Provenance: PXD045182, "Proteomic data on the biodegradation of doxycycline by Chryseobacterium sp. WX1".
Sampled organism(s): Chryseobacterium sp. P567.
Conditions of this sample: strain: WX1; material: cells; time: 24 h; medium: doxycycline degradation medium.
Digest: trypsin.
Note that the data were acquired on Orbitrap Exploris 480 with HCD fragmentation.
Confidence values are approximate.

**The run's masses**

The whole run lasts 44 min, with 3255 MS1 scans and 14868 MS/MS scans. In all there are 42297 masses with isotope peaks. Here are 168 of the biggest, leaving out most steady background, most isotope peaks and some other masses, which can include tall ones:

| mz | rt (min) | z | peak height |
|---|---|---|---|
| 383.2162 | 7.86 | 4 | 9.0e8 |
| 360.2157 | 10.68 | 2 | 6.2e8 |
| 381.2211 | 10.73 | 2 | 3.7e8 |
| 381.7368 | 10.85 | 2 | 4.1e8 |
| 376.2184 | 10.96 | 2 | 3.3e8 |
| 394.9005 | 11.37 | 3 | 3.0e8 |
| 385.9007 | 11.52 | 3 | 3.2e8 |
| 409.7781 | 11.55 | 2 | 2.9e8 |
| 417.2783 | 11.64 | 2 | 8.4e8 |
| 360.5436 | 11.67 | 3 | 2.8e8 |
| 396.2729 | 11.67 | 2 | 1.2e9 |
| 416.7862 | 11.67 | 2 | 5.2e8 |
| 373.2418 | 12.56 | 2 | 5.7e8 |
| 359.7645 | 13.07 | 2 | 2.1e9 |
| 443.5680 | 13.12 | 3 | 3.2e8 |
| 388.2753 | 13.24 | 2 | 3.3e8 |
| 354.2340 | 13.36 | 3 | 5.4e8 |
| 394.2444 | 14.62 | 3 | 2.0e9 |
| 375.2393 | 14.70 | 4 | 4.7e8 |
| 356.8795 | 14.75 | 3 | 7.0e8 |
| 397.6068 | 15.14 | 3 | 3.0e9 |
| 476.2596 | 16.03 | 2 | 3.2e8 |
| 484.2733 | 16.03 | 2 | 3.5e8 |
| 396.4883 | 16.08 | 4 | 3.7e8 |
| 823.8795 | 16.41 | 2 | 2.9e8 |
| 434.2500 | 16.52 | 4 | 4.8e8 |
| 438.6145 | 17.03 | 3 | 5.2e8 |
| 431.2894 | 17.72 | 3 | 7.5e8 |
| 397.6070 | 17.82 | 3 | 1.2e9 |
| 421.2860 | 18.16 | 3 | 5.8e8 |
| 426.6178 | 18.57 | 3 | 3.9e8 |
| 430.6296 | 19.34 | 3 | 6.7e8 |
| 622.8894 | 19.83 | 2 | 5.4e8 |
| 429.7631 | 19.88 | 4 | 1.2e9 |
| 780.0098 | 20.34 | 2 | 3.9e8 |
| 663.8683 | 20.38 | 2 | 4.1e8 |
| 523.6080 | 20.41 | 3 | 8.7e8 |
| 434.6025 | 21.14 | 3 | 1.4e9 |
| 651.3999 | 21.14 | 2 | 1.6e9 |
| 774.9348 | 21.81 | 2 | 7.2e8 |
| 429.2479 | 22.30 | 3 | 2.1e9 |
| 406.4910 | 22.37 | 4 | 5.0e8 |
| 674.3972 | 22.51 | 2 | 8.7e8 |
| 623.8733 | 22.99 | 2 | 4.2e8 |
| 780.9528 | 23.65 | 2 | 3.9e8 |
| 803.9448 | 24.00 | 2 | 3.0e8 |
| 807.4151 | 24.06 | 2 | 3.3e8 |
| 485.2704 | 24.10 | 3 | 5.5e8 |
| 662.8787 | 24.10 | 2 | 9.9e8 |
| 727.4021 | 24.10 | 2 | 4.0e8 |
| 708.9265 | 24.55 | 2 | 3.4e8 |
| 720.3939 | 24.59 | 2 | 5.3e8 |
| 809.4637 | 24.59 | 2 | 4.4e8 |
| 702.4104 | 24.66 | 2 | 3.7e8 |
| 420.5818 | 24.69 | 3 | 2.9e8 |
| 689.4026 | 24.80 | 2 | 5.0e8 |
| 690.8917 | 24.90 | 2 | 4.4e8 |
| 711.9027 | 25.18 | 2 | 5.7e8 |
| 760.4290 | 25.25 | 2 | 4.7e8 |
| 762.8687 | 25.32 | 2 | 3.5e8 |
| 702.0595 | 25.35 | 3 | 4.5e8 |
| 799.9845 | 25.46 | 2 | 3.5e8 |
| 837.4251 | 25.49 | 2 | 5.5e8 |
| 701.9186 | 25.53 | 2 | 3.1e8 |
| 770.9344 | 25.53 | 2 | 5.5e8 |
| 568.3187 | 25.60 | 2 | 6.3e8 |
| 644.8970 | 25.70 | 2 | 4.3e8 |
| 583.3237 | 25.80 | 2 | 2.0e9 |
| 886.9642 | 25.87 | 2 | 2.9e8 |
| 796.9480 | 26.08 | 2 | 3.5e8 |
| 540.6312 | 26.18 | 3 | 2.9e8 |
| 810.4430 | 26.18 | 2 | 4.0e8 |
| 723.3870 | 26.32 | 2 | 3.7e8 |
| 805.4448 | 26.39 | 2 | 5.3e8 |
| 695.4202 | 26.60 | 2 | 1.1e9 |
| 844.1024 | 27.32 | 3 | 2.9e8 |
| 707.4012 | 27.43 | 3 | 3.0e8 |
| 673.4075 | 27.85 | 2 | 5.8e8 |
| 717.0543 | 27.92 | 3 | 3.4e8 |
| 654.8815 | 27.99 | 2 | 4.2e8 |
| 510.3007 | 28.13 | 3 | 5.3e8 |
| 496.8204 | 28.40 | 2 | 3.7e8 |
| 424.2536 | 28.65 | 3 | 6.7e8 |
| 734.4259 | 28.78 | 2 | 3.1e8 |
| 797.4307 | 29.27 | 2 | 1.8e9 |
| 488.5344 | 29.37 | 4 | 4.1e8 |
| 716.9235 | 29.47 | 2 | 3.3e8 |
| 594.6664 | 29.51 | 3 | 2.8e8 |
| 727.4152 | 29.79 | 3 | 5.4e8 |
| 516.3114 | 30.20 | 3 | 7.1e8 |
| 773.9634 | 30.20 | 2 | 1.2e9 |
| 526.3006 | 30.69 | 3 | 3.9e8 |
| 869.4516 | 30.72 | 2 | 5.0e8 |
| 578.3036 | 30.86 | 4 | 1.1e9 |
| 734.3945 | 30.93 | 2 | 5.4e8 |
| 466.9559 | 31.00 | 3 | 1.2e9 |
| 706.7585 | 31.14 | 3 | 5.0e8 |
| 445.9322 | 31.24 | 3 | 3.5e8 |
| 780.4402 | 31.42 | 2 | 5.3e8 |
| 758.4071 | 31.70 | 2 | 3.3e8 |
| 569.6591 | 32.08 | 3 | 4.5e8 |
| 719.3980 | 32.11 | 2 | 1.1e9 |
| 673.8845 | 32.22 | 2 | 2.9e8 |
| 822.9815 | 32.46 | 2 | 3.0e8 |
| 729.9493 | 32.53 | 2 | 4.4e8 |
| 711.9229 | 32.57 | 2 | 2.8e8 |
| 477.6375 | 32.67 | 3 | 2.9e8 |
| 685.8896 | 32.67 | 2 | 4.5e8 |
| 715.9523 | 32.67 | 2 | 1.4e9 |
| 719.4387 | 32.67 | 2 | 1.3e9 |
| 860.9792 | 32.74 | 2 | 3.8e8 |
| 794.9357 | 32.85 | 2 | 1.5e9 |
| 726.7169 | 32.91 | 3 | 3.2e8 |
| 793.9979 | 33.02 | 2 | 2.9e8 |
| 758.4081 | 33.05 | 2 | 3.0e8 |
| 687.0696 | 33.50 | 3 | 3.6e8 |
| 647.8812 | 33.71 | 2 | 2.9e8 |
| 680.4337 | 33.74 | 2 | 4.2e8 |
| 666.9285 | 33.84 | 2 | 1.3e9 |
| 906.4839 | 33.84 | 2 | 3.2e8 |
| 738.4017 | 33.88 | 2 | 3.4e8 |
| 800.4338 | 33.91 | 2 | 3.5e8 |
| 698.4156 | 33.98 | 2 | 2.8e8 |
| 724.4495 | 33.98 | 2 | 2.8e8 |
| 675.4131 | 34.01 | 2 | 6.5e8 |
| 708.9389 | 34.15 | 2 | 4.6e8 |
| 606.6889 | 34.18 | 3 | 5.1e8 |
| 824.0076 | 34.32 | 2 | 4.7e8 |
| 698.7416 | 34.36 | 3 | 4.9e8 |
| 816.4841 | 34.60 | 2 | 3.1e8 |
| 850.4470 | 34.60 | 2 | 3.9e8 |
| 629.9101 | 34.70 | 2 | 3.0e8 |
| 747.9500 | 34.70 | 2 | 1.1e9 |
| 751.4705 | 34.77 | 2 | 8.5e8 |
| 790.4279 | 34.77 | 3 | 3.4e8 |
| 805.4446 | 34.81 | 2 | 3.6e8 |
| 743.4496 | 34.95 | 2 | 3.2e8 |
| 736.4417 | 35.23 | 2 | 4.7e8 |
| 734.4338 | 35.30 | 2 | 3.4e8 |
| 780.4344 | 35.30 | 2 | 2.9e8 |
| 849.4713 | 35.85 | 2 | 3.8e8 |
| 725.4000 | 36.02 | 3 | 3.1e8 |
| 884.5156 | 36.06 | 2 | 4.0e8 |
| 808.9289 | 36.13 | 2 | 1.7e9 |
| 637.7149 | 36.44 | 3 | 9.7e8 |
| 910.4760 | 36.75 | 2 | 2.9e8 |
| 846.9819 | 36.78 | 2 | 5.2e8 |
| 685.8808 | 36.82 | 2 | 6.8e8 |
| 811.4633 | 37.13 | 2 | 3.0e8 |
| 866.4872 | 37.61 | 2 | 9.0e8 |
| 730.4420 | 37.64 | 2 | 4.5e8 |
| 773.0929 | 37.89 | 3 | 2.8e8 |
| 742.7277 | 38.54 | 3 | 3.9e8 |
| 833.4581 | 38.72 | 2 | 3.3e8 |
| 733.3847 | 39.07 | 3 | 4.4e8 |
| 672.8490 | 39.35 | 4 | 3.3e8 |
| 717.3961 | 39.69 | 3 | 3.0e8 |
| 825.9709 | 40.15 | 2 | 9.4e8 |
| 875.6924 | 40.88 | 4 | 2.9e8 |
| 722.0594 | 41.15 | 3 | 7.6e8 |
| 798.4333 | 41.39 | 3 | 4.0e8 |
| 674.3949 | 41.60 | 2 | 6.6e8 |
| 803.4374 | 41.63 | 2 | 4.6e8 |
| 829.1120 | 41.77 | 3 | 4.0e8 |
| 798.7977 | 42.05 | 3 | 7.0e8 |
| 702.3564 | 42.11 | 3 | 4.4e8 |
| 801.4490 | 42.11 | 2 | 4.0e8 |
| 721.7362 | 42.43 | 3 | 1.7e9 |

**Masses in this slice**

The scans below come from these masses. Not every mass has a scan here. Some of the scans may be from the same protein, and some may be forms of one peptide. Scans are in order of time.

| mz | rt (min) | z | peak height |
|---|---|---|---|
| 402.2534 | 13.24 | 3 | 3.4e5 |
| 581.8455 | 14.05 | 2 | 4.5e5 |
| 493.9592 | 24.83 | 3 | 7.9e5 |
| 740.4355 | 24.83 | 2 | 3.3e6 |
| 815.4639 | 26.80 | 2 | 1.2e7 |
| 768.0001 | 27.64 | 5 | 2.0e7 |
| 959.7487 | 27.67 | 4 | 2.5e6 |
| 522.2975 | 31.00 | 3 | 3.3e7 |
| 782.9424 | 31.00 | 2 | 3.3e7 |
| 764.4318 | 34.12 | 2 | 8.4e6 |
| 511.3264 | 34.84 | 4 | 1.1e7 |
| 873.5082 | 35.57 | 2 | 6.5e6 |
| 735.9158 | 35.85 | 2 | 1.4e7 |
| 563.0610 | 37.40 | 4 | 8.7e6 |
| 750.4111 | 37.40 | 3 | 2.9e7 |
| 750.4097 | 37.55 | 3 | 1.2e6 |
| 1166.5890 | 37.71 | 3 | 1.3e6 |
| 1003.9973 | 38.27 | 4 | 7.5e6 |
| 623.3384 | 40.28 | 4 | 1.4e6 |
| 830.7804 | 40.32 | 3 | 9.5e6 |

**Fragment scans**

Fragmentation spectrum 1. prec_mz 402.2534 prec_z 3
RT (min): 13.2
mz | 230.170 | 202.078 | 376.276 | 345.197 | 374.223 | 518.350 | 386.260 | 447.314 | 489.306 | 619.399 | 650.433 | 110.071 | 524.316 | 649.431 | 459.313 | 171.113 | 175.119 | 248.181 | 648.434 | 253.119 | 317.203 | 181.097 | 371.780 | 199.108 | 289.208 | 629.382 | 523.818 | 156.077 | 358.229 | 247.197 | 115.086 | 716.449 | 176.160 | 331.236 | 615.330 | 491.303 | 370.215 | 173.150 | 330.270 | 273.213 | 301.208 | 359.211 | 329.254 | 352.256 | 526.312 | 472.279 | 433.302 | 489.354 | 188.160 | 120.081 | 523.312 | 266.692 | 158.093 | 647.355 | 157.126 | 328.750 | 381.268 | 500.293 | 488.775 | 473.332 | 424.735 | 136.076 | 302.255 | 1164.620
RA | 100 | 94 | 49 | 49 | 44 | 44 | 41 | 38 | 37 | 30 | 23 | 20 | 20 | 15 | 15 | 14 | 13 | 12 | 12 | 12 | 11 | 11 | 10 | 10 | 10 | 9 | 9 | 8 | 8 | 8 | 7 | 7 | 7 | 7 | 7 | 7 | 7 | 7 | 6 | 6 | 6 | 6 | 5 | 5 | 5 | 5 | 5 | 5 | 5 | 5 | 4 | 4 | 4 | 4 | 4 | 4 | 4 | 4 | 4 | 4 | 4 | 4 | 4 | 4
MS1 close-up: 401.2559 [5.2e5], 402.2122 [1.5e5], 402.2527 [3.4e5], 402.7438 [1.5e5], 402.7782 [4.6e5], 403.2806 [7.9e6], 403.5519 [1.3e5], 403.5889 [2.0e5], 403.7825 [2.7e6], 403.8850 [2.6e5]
Fragment annotation: y1 376.28; y2 447.31; y3 518.35; y4 619.40; y5 716.45; b2 489.31; b2-NH3 472.28; tag ion 230.17
Proposed sequence: MK[TMT6plex]PTAAK[TMT6plex] (confidence 99%)
Source protein: Large ribosomal subunit protein uL1 (rplA, A0A1Z3W5K2, Chryseobacterium indologenes)

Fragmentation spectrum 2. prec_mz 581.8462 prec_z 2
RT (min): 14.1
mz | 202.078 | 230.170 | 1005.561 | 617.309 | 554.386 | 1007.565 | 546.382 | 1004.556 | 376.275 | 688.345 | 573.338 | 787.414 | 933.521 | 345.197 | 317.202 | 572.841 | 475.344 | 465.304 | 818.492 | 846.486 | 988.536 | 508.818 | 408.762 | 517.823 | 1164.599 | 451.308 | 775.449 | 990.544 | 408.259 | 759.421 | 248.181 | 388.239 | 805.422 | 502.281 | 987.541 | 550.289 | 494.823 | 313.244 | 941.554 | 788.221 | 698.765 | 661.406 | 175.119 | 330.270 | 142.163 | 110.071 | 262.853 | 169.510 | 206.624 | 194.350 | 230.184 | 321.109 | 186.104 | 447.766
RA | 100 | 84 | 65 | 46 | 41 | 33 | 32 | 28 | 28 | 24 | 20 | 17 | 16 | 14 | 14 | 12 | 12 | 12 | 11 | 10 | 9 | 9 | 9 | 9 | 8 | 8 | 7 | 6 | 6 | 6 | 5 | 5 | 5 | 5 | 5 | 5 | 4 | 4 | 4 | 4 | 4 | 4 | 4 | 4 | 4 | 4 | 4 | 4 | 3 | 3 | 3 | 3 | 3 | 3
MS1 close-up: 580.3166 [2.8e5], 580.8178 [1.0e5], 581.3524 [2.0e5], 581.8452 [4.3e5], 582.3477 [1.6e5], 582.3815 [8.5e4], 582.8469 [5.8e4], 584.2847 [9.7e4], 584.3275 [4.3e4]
Fragment annotation: y1 376.28; y2 475.34; y3 546.38; y4 661.41; y5 775.45; y6 846.49; b1 317.20; b2 388.24; b3 502.28; b4 617.31; b5 688.35; b6 787.41; a6 759.42; precursor-H2O++ 572.84; tag ion 230.17
Proposed sequence: [TMT6plex]-SANDAVK[TMT6plex] (confidence 99%)
Source protein: TonB-dependent receptor (EU348_12040, A0A411DNC2, Chryseobacterium indologenes)

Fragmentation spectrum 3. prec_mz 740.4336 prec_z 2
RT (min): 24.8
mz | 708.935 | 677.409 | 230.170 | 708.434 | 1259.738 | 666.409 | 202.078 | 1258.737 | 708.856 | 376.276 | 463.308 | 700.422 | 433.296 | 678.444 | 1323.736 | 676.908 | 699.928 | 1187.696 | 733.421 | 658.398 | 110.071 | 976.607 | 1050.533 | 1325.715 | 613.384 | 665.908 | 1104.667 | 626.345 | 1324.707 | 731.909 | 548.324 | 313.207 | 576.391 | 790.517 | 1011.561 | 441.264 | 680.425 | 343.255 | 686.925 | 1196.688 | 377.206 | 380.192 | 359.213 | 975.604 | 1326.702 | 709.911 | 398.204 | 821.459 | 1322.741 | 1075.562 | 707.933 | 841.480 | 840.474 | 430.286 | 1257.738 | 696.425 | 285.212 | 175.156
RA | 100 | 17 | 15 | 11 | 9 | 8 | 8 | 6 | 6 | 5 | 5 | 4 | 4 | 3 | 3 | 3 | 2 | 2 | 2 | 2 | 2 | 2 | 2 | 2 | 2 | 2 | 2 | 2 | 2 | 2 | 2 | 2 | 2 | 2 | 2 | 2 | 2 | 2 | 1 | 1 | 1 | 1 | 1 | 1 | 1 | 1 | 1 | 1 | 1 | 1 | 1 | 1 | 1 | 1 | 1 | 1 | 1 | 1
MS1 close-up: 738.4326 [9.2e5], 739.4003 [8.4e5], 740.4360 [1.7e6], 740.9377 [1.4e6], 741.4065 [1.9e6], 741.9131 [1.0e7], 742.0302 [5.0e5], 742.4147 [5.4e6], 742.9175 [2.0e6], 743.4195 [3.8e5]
Fragment annotation: y1 376.28; y2 463.31; y3 576.39; y5 790.52; y7 975.60; b1 377.21; b2-CH4SO 441.26; b4-CH4SO 626.35; b6-CH4SO 840.47; precursor-CH4SO++ 708.43; tag ion 230.17; b6-CH4SO M+1 841.48
Proposed sequence: [TMT6plex]-M[Oxidation]QGQITLSK[TMT6plex] (confidence 90%)
Source protein: Uncharacterized protein (EG352_20440, A0A1Z3VX12, Chryseobacterium indologenes)

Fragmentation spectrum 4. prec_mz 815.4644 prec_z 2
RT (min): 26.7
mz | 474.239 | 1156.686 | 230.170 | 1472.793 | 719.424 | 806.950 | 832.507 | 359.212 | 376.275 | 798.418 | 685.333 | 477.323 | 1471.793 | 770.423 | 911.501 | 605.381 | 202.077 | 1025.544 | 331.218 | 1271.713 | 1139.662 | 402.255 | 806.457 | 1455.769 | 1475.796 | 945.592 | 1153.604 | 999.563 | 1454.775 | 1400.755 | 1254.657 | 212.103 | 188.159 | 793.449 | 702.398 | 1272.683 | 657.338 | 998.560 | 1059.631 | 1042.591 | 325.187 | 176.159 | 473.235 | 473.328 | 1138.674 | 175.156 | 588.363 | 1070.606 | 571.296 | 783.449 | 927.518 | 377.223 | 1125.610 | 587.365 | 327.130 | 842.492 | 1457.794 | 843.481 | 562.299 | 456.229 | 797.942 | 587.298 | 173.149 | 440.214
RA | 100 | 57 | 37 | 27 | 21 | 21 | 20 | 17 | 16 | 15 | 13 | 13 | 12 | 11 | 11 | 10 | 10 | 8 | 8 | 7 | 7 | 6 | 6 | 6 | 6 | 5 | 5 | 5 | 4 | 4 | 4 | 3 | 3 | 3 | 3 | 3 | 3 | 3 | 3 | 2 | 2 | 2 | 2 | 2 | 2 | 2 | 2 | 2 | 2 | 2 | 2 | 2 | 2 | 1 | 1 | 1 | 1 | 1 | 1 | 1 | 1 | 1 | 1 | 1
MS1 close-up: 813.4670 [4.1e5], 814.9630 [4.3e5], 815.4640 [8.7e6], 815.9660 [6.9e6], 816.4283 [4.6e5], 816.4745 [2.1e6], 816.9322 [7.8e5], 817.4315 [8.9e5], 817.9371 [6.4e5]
Fragment annotation: y1 376.28; y2 477.32; y3 605.38; y4 719.42; y5 832.51; y6 945.59; y7 1059.63; y8 1156.69; y9 1271.71; b1 359.21; b2 474.24; b3 571.30; b4 685.33; b5 798.42; b6 911.50; b7 1025.54; b8 1153.60; b9 1254.66; y3-H2O 587.37; y4-NH3 702.40; y8-H2O 1138.67; y8-NH3 1139.66; b2-H2O 456.23; a1 331.22; a4 657.34; a5 770.42; a8 1125.61; precursor-H2O++ 806.46; precursor-NH3++ 806.95; internal PN 212.10; internal PNI 325.19; internal DPN 327.13; internal DPNI 440.21; tag ion 230.17
Proposed sequence: [TMT6plex]-EDPNILNQTK[TMT6plex] (confidence 99%)
Source protein: TonB-dependent receptor (EU348_13165, A0A411DP26, Chryseobacterium indologenes)

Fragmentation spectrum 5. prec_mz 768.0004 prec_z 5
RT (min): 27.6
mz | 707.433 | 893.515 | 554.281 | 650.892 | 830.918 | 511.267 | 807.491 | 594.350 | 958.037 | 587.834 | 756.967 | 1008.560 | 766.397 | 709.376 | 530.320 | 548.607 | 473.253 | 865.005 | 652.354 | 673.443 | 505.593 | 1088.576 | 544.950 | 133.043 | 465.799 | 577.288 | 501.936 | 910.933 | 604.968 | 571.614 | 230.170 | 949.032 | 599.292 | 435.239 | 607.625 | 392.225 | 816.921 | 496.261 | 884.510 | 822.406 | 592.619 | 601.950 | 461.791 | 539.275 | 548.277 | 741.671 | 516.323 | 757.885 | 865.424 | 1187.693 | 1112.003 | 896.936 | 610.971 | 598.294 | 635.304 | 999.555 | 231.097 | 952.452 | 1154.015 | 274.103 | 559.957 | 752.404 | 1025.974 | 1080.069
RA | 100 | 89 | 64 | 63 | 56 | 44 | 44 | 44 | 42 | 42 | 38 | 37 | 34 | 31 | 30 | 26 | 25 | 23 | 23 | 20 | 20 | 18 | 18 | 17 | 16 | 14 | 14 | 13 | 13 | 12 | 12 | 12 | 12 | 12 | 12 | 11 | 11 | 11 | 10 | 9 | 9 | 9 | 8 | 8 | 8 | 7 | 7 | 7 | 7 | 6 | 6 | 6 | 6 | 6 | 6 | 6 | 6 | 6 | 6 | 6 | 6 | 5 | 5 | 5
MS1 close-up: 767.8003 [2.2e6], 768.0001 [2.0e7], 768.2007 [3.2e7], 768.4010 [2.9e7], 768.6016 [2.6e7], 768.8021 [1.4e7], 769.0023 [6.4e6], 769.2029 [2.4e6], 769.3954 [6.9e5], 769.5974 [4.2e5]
Fragment annotation: y4 673.44; y6++ 465.80; y8 1187.69; y8++ 594.35; y9++ 650.89; y10++ 707.43; y11++ 756.97; y12++ 807.49; y13++ 865.01; y14++ 893.52; y15++ 958.04; y16++ 1008.56; y17++ 1088.58; b4++ 461.79; b5++ 530.32; b6++ 587.83; b6+++ 392.23; b7++ 652.35; b7+++ 435.24; b8++ 709.38; b8+++ 473.25; b9++ 766.40; b9+++ 511.27; b10++ 830.92; b10+++ 554.28; b11++ 910.93; b11+++ 607.63; b13++ 1025.97; b15++ 1112.00; b15+++ 741.67; y14-H2O++ 884.51; y15-H2O++ 949.03; y16-H2O++ 999.56; y17-NH3++ 1080.07; b9-NH3++ 757.89; b10-NH3++ 822.41; b12-H2O++ 952.45; b16-NH3++ 1154.02; internal TE 231.10; internal GDT 274.10; imm(C(cam)) 133.04; tag ion 230.17
Proposed sequence: [TMT6plex]-K[TMT6plex]YTAHDENNEC[Carbamidomethyl]TEGDTVLIQETRPLSK[TMT6plex] (confidence 98%)
Source protein: Small ribosomal subunit protein uS17 (rpsQ, A0A1Z3W7D3, Chryseobacterium indologenes)

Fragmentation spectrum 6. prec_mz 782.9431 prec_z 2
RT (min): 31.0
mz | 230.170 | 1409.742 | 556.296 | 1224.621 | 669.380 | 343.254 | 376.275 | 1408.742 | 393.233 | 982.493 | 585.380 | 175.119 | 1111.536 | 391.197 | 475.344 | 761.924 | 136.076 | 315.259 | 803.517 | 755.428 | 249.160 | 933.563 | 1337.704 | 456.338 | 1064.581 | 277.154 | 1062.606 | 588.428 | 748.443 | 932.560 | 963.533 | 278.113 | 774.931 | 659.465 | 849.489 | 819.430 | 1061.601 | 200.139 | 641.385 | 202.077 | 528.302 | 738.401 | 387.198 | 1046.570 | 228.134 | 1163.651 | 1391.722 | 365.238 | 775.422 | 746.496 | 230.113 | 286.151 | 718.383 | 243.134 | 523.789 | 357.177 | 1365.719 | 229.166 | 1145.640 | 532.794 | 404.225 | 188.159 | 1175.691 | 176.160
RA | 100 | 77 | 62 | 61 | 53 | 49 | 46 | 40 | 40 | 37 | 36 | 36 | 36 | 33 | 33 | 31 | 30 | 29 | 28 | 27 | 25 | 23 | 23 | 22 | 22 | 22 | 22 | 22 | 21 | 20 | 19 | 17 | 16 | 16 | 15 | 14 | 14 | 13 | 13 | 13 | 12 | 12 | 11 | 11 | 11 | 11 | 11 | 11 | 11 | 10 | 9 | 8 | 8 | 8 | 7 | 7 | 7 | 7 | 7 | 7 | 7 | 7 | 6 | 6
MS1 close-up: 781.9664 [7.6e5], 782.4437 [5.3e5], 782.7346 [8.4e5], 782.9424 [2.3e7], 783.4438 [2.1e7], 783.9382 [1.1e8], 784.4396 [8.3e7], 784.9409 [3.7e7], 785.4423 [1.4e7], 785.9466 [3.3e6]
Fragment annotation: y1 376.28; y2 475.34; y3 588.43; y4 659.47; y5 746.50; y6 803.52; y7 932.56; y8 1061.60; b2 277.15; b3 391.20; a2 249.16; internal NLE 357.18; imm(Y) 136.08; tag ion 230.17; y7 M+1 933.56
Proposed sequence: IYNLEEGSALVK[TMT6plex] (confidence 99%)
Source protein: Large ribosomal subunit protein uL1 (rplA, A0A1Z3W5K2, Chryseobacterium indologenes)

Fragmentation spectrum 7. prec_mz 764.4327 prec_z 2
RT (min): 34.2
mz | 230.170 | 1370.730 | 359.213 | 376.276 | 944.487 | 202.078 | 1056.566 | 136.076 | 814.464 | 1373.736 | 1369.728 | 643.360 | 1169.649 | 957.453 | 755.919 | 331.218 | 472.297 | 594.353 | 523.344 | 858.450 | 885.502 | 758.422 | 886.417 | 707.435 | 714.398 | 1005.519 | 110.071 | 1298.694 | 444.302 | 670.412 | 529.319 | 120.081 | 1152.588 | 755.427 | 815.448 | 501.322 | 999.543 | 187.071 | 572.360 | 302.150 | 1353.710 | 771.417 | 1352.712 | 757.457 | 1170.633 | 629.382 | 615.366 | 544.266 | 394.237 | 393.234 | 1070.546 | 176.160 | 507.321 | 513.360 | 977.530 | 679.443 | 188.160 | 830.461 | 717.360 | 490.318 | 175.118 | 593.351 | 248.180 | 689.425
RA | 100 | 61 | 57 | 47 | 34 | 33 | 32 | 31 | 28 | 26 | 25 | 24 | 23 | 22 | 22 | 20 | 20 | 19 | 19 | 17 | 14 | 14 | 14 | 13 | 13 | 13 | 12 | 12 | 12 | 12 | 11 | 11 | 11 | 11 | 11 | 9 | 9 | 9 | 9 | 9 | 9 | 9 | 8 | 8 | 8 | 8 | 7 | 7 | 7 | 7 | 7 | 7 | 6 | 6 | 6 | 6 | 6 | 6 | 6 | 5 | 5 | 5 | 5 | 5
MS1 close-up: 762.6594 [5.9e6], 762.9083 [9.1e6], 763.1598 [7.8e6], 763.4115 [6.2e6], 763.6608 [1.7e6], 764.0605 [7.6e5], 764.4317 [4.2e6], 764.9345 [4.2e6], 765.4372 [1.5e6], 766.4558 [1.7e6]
Fragment annotation: y1 376.28; y2 523.34; y3 670.41; y5 814.46; y6 885.50; y7 999.54; y8 1056.57; y9 1169.65; b1 359.21; b2 472.30; b3 529.32; b4 643.36; b5 714.40; b6 771.42; b7 858.45; b8 1005.52; b9 1152.59; a1 331.22; a2 444.30; a3 501.32; a4 615.37; a7 830.46; a8 977.53; precursor-H2O++ 755.43; precursor-NH3++ 755.92; imm(F) 120.08; tag ion 230.17
Proposed sequence: [TMT6plex]-EIGNAGSFFK[TMT6plex] (confidence 99%)
Source protein: UDP-N-acetylenolpyruvoylglucosamine reductase (murB, A0A411DK65, Chryseobacterium indologenes)

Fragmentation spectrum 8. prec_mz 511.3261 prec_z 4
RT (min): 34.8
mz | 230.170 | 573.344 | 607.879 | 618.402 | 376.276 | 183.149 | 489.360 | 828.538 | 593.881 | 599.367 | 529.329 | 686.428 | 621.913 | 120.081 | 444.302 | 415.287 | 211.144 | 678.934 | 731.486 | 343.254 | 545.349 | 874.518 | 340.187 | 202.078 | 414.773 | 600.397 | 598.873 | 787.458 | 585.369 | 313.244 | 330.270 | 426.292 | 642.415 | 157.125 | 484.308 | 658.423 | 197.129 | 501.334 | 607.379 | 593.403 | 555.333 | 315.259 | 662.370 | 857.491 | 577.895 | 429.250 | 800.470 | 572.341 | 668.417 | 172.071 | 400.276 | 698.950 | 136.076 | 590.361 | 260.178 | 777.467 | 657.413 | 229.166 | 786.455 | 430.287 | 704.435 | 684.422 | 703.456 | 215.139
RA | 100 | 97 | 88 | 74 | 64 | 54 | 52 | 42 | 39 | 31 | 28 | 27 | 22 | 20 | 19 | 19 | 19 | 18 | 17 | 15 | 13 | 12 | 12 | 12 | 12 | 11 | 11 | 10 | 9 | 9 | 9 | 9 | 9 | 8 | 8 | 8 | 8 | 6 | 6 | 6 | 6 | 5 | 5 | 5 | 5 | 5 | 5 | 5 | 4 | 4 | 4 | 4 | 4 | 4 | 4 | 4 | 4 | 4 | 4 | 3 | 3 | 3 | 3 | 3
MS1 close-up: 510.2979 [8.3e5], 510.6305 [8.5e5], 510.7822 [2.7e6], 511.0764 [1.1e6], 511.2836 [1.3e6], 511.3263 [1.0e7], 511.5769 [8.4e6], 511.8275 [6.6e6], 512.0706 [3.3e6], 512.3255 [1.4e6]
Fragment annotation: y1 376.28; y2 489.36; y3 618.40; y4 731.49; y5 828.54; y5++ 414.77; y6++ 593.40; y7++ 621.91; y8++ 678.93; b1 343.25; b2 444.30; b3 573.34; b4 686.43; b5 800.47; b6 857.49; b7++ 607.88; b10++ 777.47; y3-H2O 600.40; b2-H2O 426.29; b3-H2O 555.33; b4-H2O 668.42; b7-H2O++ 598.87; b7-NH3++ 599.37; b9-NH3++ 704.44; a1 315.26; a3 545.35; internal NG 172.07; internal PI-CO 183.15; internal PI 211.14; internal PIE 340.19; internal GK[TMT6plex] 415.29; internal NGK[TMT6plex] 529.33; internal LNGK[TMT6plex] 642.42; tag ion 230.17
Proposed sequence: [TMT6plex]-LTELNGK[TMT6plex]PIELK[TMT6plex] (confidence 99%)
Source protein: META domain-containing protein (EU348_15030, A0A411DPZ2, Chryseobacterium indologenes)

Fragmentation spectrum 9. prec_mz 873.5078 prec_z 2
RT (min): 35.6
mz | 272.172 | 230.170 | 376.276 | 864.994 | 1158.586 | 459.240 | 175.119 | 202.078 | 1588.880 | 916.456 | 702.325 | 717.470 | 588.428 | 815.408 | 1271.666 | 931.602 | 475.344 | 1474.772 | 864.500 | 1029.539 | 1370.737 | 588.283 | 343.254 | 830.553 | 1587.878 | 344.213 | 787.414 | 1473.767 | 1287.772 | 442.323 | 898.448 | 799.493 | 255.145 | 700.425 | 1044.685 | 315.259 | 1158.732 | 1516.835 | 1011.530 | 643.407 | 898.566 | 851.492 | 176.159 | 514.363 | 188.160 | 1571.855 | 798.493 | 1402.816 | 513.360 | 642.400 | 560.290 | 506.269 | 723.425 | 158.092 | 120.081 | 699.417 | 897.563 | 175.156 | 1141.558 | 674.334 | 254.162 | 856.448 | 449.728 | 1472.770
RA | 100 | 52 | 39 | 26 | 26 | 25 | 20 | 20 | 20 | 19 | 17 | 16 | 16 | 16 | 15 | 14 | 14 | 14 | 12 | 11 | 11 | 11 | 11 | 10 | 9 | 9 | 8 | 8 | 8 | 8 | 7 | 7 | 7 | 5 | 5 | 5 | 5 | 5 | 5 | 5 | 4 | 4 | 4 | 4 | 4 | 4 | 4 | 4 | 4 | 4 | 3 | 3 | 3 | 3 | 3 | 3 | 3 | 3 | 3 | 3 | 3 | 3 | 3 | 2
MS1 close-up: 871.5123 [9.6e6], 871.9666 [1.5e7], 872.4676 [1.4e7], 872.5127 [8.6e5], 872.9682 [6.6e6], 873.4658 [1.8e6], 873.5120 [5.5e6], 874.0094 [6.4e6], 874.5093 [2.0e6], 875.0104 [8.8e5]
Fragment annotation: y1 376.28; y2 475.34; y3 588.43; y4 717.47; y5 830.55; y6 931.60; y7 1044.69; y8 1158.73; y9 1287.77; b1 344.21; b2 459.24; b3 588.28; b4 702.33; b5 815.41; b6 916.46; b7 1029.54; b8 1158.59; b9 1271.67; b10 1370.74; b6-H2O 898.45; b7-H2O 1011.53; b8-NH3 1141.56; a3 560.29; a4 674.33; a5 787.41; precursor-H2O++ 864.50; precursor-NH3++ 864.99; tag ion 230.17
Proposed sequence: [TMT6plex]-NDENLTIELVK[TMT6plex] (confidence 99%)
Source protein: Coenzyme A biosynthesis bifunctional protein CoaBC (coaBC, A0AAD1DVV2, Chryseobacterium indologenes)

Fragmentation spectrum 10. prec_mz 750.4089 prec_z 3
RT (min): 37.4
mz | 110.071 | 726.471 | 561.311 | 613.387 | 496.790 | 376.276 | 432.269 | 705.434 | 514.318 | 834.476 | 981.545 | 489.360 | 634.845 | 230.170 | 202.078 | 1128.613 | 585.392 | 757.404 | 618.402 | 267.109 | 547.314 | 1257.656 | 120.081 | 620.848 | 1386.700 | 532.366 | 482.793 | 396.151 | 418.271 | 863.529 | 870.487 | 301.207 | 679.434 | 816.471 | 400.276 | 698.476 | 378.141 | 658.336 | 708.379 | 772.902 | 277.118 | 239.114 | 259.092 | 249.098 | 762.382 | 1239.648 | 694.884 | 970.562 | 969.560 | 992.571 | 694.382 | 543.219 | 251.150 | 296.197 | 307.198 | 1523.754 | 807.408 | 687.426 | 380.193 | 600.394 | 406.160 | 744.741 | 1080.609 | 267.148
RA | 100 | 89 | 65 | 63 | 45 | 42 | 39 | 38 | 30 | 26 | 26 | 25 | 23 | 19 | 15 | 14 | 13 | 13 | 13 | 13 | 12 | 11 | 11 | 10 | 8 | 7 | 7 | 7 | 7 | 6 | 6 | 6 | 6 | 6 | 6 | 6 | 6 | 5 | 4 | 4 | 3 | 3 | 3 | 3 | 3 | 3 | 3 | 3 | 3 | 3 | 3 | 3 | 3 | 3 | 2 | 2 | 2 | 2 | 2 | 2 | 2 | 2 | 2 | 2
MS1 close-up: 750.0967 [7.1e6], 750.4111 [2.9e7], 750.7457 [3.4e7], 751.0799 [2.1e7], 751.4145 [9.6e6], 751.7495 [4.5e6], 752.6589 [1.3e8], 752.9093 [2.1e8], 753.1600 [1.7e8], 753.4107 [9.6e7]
Fragment annotation: y1 376.28; y2 489.36; y3 618.40; y4 705.43; y5 834.48; y6 981.55; y7 1128.61; y8 1257.66; y9 1386.70; y10 1523.75; y10++ 762.38; b1 301.21; b2 400.28; b3 514.32; b4 613.39; b5 726.47; b6 863.53; b6++ 432.27; b7 992.57; b7++ 496.79; b8++ 561.31; b9++ 634.85; b10++ 708.38; b11++ 772.90; y3-H2O 600.39; y4-H2O 687.43; y5-H2O 816.47; y8-H2O 1239.65; b12-H2O++ 807.41; a4 585.39; a5 698.48; precursor-NH3+++ 744.74; internal HE-CO 239.11; internal HE-H2O 249.10; internal LH 251.15; internal EE 259.09; internal HE 267.11; internal EF 277.12; internal HEE-H2O 378.14; internal LHE 380.19; internal HEE 396.15; internal EEF 406.16; internal HEEF 543.22; imm(H) 110.07; imm(F) 120.08; tag ion 230.17
Proposed sequence: [TMT6plex]-AVNVLHEEFFESEIK[TMT6plex] (confidence 99%)
Source protein: Aspartate kinase (SAMN05421785_102425, A0A1N7LQG4, Chryseobacterium gambrini)

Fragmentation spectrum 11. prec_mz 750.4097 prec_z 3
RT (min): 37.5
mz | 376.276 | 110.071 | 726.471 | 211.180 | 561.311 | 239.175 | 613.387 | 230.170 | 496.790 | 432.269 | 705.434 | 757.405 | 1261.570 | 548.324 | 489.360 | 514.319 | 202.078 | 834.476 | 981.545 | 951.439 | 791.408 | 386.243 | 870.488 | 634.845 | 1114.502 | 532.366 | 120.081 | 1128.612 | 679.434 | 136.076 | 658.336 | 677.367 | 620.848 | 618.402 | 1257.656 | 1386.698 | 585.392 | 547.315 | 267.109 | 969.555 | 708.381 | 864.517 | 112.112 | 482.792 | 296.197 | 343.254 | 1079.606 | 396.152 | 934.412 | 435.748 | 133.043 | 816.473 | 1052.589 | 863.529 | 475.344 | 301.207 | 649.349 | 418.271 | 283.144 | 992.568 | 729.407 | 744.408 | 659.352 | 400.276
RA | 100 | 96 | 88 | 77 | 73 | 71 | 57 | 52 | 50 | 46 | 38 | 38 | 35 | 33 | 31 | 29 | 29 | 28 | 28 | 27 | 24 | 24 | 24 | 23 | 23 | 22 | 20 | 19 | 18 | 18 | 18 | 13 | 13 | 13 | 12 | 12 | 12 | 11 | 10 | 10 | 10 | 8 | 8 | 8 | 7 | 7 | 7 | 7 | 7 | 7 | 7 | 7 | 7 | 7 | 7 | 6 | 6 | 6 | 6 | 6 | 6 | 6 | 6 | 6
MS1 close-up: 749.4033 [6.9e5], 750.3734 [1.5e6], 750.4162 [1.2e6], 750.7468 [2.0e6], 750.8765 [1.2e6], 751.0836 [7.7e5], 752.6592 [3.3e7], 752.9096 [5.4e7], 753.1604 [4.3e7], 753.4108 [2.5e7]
The same precursor as scan 10 and at about the same time. The peaks in common include that scan's y2, y3, y4, y5, y6, y7, y8 and y9.
Fragment annotation: y1 376.28; y2 489.36; y3 618.40; y4 705.43; y5 834.48; y6 981.55; y7 1128.61; y8 1257.66; y9 1386.70; b1 301.21; b2 400.28; b3 514.32; b4 613.39; b5 726.47; b6 863.53; b6++ 432.27; b7 992.57; b7++ 496.79; b8++ 561.31; b9++ 634.85; b10++ 708.38; y5-H2O 816.47; a4 585.39; precursor-H2O+++ 744.41; internal HE 267.11; internal HEE 396.15; imm(H) 110.07; imm(F) 120.08; tag ion 230.17
Proposed sequence: [TMT6plex]-AVNVLHEEFFESEIK[TMT6plex] (confidence 99%)
Source protein: Aspartate kinase (SAMN05421785_102425, A0A1N7LQG4, Chryseobacterium gambrini)

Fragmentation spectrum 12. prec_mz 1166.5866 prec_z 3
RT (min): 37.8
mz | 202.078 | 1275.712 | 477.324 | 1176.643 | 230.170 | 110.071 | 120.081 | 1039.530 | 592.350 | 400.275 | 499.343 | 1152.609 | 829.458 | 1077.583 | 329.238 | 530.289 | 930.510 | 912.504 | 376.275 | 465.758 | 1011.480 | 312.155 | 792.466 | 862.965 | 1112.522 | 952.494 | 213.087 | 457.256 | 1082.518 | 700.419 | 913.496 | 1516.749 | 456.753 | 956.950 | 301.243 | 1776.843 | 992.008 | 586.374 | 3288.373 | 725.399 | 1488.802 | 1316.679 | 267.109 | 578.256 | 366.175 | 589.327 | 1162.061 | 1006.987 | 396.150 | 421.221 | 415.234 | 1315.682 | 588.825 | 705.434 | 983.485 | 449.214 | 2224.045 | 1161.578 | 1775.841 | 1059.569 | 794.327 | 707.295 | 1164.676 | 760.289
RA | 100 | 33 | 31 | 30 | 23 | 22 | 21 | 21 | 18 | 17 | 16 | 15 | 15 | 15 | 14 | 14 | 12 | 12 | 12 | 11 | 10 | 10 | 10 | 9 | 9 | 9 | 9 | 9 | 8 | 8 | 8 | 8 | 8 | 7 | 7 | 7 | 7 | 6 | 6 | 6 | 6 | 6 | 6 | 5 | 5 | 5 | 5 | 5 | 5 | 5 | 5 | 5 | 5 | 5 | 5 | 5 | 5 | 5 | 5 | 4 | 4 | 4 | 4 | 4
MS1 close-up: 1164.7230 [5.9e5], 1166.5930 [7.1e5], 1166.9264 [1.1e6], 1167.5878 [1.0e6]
Fragment annotation: y1 376.28; y2 477.32; y3 592.35; y4 705.43; y5 792.47; y6 952.49; y7 1039.53; y8 1152.61; y9 1315.68; y11 1516.75; b1 329.24; b2 400.28; b3 499.34; b4 586.37; b5 700.42; b6 829.46; b7 930.51; b8 1077.58; b9 1176.64; b10 1275.71; b7-H2O 912.50; b8-H2O 1059.57; a1 301.24; internal PD 213.09; internal HE 267.11; internal VPD 312.16; internal VHE 366.18; internal HEE 396.15; internal PDVH 449.21; internal PDVHE 578.26; internal PDVHEE 707.30; imm(H) 110.07; imm(F) 120.08; tag ion 230.17; y9 M+1 1316.68
Proposed sequence: [TMT6plex]-VAVSNETFVVPDVHEESNYLSC[Carbamidomethyl]SIDTK[TMT6plex] (confidence 99%)
Source protein: GAF domain-containing protein (EU348_16355, A0A411DQM6, Chryseobacterium indologenes)

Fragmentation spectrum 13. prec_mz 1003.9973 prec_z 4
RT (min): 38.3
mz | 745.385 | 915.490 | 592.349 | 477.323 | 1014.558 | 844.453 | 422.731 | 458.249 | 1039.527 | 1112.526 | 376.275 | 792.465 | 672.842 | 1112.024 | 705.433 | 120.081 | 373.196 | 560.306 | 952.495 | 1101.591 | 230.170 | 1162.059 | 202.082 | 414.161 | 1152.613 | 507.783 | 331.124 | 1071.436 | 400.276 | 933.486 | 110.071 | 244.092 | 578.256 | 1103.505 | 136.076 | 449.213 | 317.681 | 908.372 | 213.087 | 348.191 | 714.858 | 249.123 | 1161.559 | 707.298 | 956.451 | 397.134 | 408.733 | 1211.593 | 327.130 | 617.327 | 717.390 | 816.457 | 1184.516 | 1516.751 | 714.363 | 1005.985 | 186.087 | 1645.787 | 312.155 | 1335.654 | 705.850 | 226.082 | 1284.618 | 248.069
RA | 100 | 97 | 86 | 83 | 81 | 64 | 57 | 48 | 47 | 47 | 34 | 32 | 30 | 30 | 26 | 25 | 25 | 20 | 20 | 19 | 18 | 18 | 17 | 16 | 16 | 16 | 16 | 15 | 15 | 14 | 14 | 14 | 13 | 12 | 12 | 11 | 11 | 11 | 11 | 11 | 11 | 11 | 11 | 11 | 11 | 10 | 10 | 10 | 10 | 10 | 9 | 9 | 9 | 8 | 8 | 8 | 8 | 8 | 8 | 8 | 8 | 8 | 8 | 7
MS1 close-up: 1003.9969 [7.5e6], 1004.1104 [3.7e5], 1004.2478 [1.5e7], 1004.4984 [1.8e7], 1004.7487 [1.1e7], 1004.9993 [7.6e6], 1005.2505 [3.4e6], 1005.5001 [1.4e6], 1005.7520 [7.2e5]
Against scan 12, the neutral mass is about 515.22 Da heavier. Recurring here: scan 12's y2, y3, y4, y5, y6, y7, y8 and y11. Moved by the same mass: that scan's b1 to 844.45 (b6 here), b2 to 915.49 (b7 here), b3 to 1014.56 (b8 here), b4 to 1101.59 (b9 here).
Fragment annotation: y1 376.28; y2 477.32; y3 592.35; y4 705.43; y5 792.47; y6 952.50; y7 1039.53; y8 1152.61; y11 1516.75; y12 1645.79; y14++ 956.45; y15++ 1005.99; y17++ 1112.02; y18++ 1161.56; y20++ 1284.62; b2 400.28; b3 560.31; b4 617.33; b5 745.39; b6 844.45; b7 915.49; b8 1014.56; b9 1101.59; y17-NH3++ 1103.51; a5 717.39; a6 816.46; internal GQ 186.09; internal SN 202.08; internal PD 213.09; internal NE-H2O 226.08; internal NE 244.09; internal SC[Carbamidomethyl] 248.07; internal TF 249.12; internal VPD 312.16; internal SNE 331.12; internal TFV 348.19; internal PDVH 449.21; internal PDVHE 578.26; internal PDVHEE 707.30; imm(H) 110.07; imm(F) 120.08; imm(Y) 136.08; tag ion 230.17; y17++ M+1 1112.53; y18++ M+1 1162.06
Proposed sequence: [TMT6plex]-GIC[Carbamidomethyl]GQVAVSNETFVVPDVHEESNYLSC[Carbamidomethyl]SIDTK[TMT6plex] (confidence 99%)
Source protein: GAF domain-containing protein (EU348_16355, A0A411DQM6, Chryseobacterium indologenes)

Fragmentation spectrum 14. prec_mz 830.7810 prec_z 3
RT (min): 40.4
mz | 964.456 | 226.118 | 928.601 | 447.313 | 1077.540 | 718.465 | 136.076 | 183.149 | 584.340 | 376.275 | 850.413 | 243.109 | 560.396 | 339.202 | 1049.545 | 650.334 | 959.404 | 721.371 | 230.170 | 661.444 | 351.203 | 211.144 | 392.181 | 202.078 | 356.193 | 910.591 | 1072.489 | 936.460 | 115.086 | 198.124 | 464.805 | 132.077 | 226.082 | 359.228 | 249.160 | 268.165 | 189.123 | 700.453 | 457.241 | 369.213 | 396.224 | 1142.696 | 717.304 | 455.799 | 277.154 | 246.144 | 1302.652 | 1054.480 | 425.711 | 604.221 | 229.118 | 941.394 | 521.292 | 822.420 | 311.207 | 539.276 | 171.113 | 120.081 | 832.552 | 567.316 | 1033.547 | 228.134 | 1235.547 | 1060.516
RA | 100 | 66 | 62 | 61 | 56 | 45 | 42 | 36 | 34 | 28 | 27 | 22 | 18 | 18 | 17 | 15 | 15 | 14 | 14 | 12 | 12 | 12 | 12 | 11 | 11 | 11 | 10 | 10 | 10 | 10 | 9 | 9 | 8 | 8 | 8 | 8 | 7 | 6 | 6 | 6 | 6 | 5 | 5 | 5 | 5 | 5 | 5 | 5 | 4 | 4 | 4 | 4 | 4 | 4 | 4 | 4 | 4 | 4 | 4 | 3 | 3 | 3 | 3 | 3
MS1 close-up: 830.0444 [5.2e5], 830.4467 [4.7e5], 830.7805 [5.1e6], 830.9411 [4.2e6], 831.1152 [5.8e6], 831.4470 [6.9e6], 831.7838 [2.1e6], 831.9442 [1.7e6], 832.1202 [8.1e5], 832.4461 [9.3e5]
Fragment annotation: y1 376.28; y2 447.31; y3 560.40; y4 661.44; y5 718.47; y7 928.60; y7++ 464.81; y9 1142.70; b2 243.11; b3 356.19; b4 457.24; b10 959.40; b11 1072.49; b12 1235.55; y5-H2O 700.45; y7-H2O 910.59; y7-H2O++ 455.80; b2-NH3 226.08; b10-H2O 941.39; b11-H2O 1054.48; internal PIG 268.17; internal PIGT 369.21; internal DIY 392.18; imm(Y) 136.08; tag ion 230.17
Proposed sequence: NQLTGADGSDIYIDVPIGTIAK[TMT6plex] (confidence 99%)
Source protein: GTPase Obg (obgE, A0A1Z3VX98, Chryseobacterium indologenes)

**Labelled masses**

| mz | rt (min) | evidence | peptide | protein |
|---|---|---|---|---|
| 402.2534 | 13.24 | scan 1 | MK[TMT6plex]PTAAK[TMT6plex] | rplA |
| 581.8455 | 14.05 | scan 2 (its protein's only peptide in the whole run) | [TMT6plex]-SANDAVK[TMT6plex] | TonB-dependent receptor (A0A411DNC2) (rests on one peptide) |
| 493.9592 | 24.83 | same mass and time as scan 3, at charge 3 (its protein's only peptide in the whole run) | [TMT6plex]-M[Oxidation]QGQITLSK[TMT6plex] | Uncharacterized protein (A0A1Z3VX12) (rests on one peptide) |
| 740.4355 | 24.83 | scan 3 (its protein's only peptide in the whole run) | [TMT6plex]-M[Oxidation]QGQITLSK[TMT6plex] | Uncharacterized protein (A0A1Z3VX12) (rests on one peptide) |
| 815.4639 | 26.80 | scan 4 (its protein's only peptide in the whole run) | [TMT6plex]-EDPNILNQTK[TMT6plex] | TonB-dependent receptor (A0A411DP26) (rests on one peptide) |
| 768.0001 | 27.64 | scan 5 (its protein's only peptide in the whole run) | [TMT6plex]-K[TMT6plex]YTAHDENNEC[Carbamidomethyl]TEGDTVLIQETRPLSK[TMT6plex] | rpsQ (rests on one peptide) |
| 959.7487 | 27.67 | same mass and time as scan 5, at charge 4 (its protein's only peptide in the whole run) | [TMT6plex]-K[TMT6plex]YTAHDENNEC[Carbamidomethyl]TEGDTVLIQETRPLSK[TMT6plex] | rpsQ (rests on one peptide) |
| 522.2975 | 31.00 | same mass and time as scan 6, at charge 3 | IYNLEEGSALVK[TMT6plex] | rplA |
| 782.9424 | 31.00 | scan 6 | IYNLEEGSALVK[TMT6plex] | rplA |
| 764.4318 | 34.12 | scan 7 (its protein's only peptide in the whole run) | [TMT6plex]-EIGNAGSFFK[TMT6plex] | murB (rests on one peptide) |
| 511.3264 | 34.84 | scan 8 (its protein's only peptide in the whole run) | [TMT6plex]-LTELNGK[TMT6plex]PIELK[TMT6plex] | META domain-containing protein (A0A411DPZ2) (rests on one peptide) |
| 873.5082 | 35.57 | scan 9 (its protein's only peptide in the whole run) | [TMT6plex]-NDENLTIELVK[TMT6plex] | coaBC (rests on one peptide) |
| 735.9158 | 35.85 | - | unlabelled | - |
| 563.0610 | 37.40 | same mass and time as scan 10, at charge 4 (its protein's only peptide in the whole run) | [TMT6plex]-AVNVLHEEFFESEIK[TMT6plex] | Aspartate kinase (A0A1N7LQG4) (rests on one peptide) |
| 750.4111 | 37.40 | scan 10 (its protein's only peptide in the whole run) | [TMT6plex]-AVNVLHEEFFESEIK[TMT6plex] | Aspartate kinase (A0A1N7LQG4) (rests on one peptide) |
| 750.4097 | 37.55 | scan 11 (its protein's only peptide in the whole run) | [TMT6plex]-AVNVLHEEFFESEIK[TMT6plex] | Aspartate kinase (A0A1N7LQG4) (rests on one peptide) |
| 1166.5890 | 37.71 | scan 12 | [TMT6plex]-VAVSNETFVVPDVHEESNYLSC[Carbamidomethyl]SIDTK[TMT6plex] | GAF domain-containing protein (A0A411DQM6) |
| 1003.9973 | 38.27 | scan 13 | [TMT6plex]-GIC[Carbamidomethyl]GQVAVSNETFVVPDVHEESNYLSC[Carbamidomethyl]SIDTK[TMT6plex] | GAF domain-containing protein (A0A411DQM6) |
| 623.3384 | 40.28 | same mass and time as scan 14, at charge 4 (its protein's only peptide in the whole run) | NQLTGADGSDIYIDVPIGTIAK[TMT6plex] | obgE (rests on one peptide) |
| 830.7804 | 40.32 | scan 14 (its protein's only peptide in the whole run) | NQLTGADGSDIYIDVPIGTIAK[TMT6plex] | obgE (rests on one peptide) |

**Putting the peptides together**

- Scans 1 and 6: 2 peptides of Large ribosomal subunit protein uL1 (rplA, A0A1Z3W5K2, Chryseobacterium indologenes). These scans cover residues 20-31 and 199-205 of its 230 residues.
- Scans 12 and 13: 2 peptides of GAF domain-containing protein (EU348_16355, A0A411DQM6, Chryseobacterium indologenes). These scans cover residues 72-103 of its 149 residues.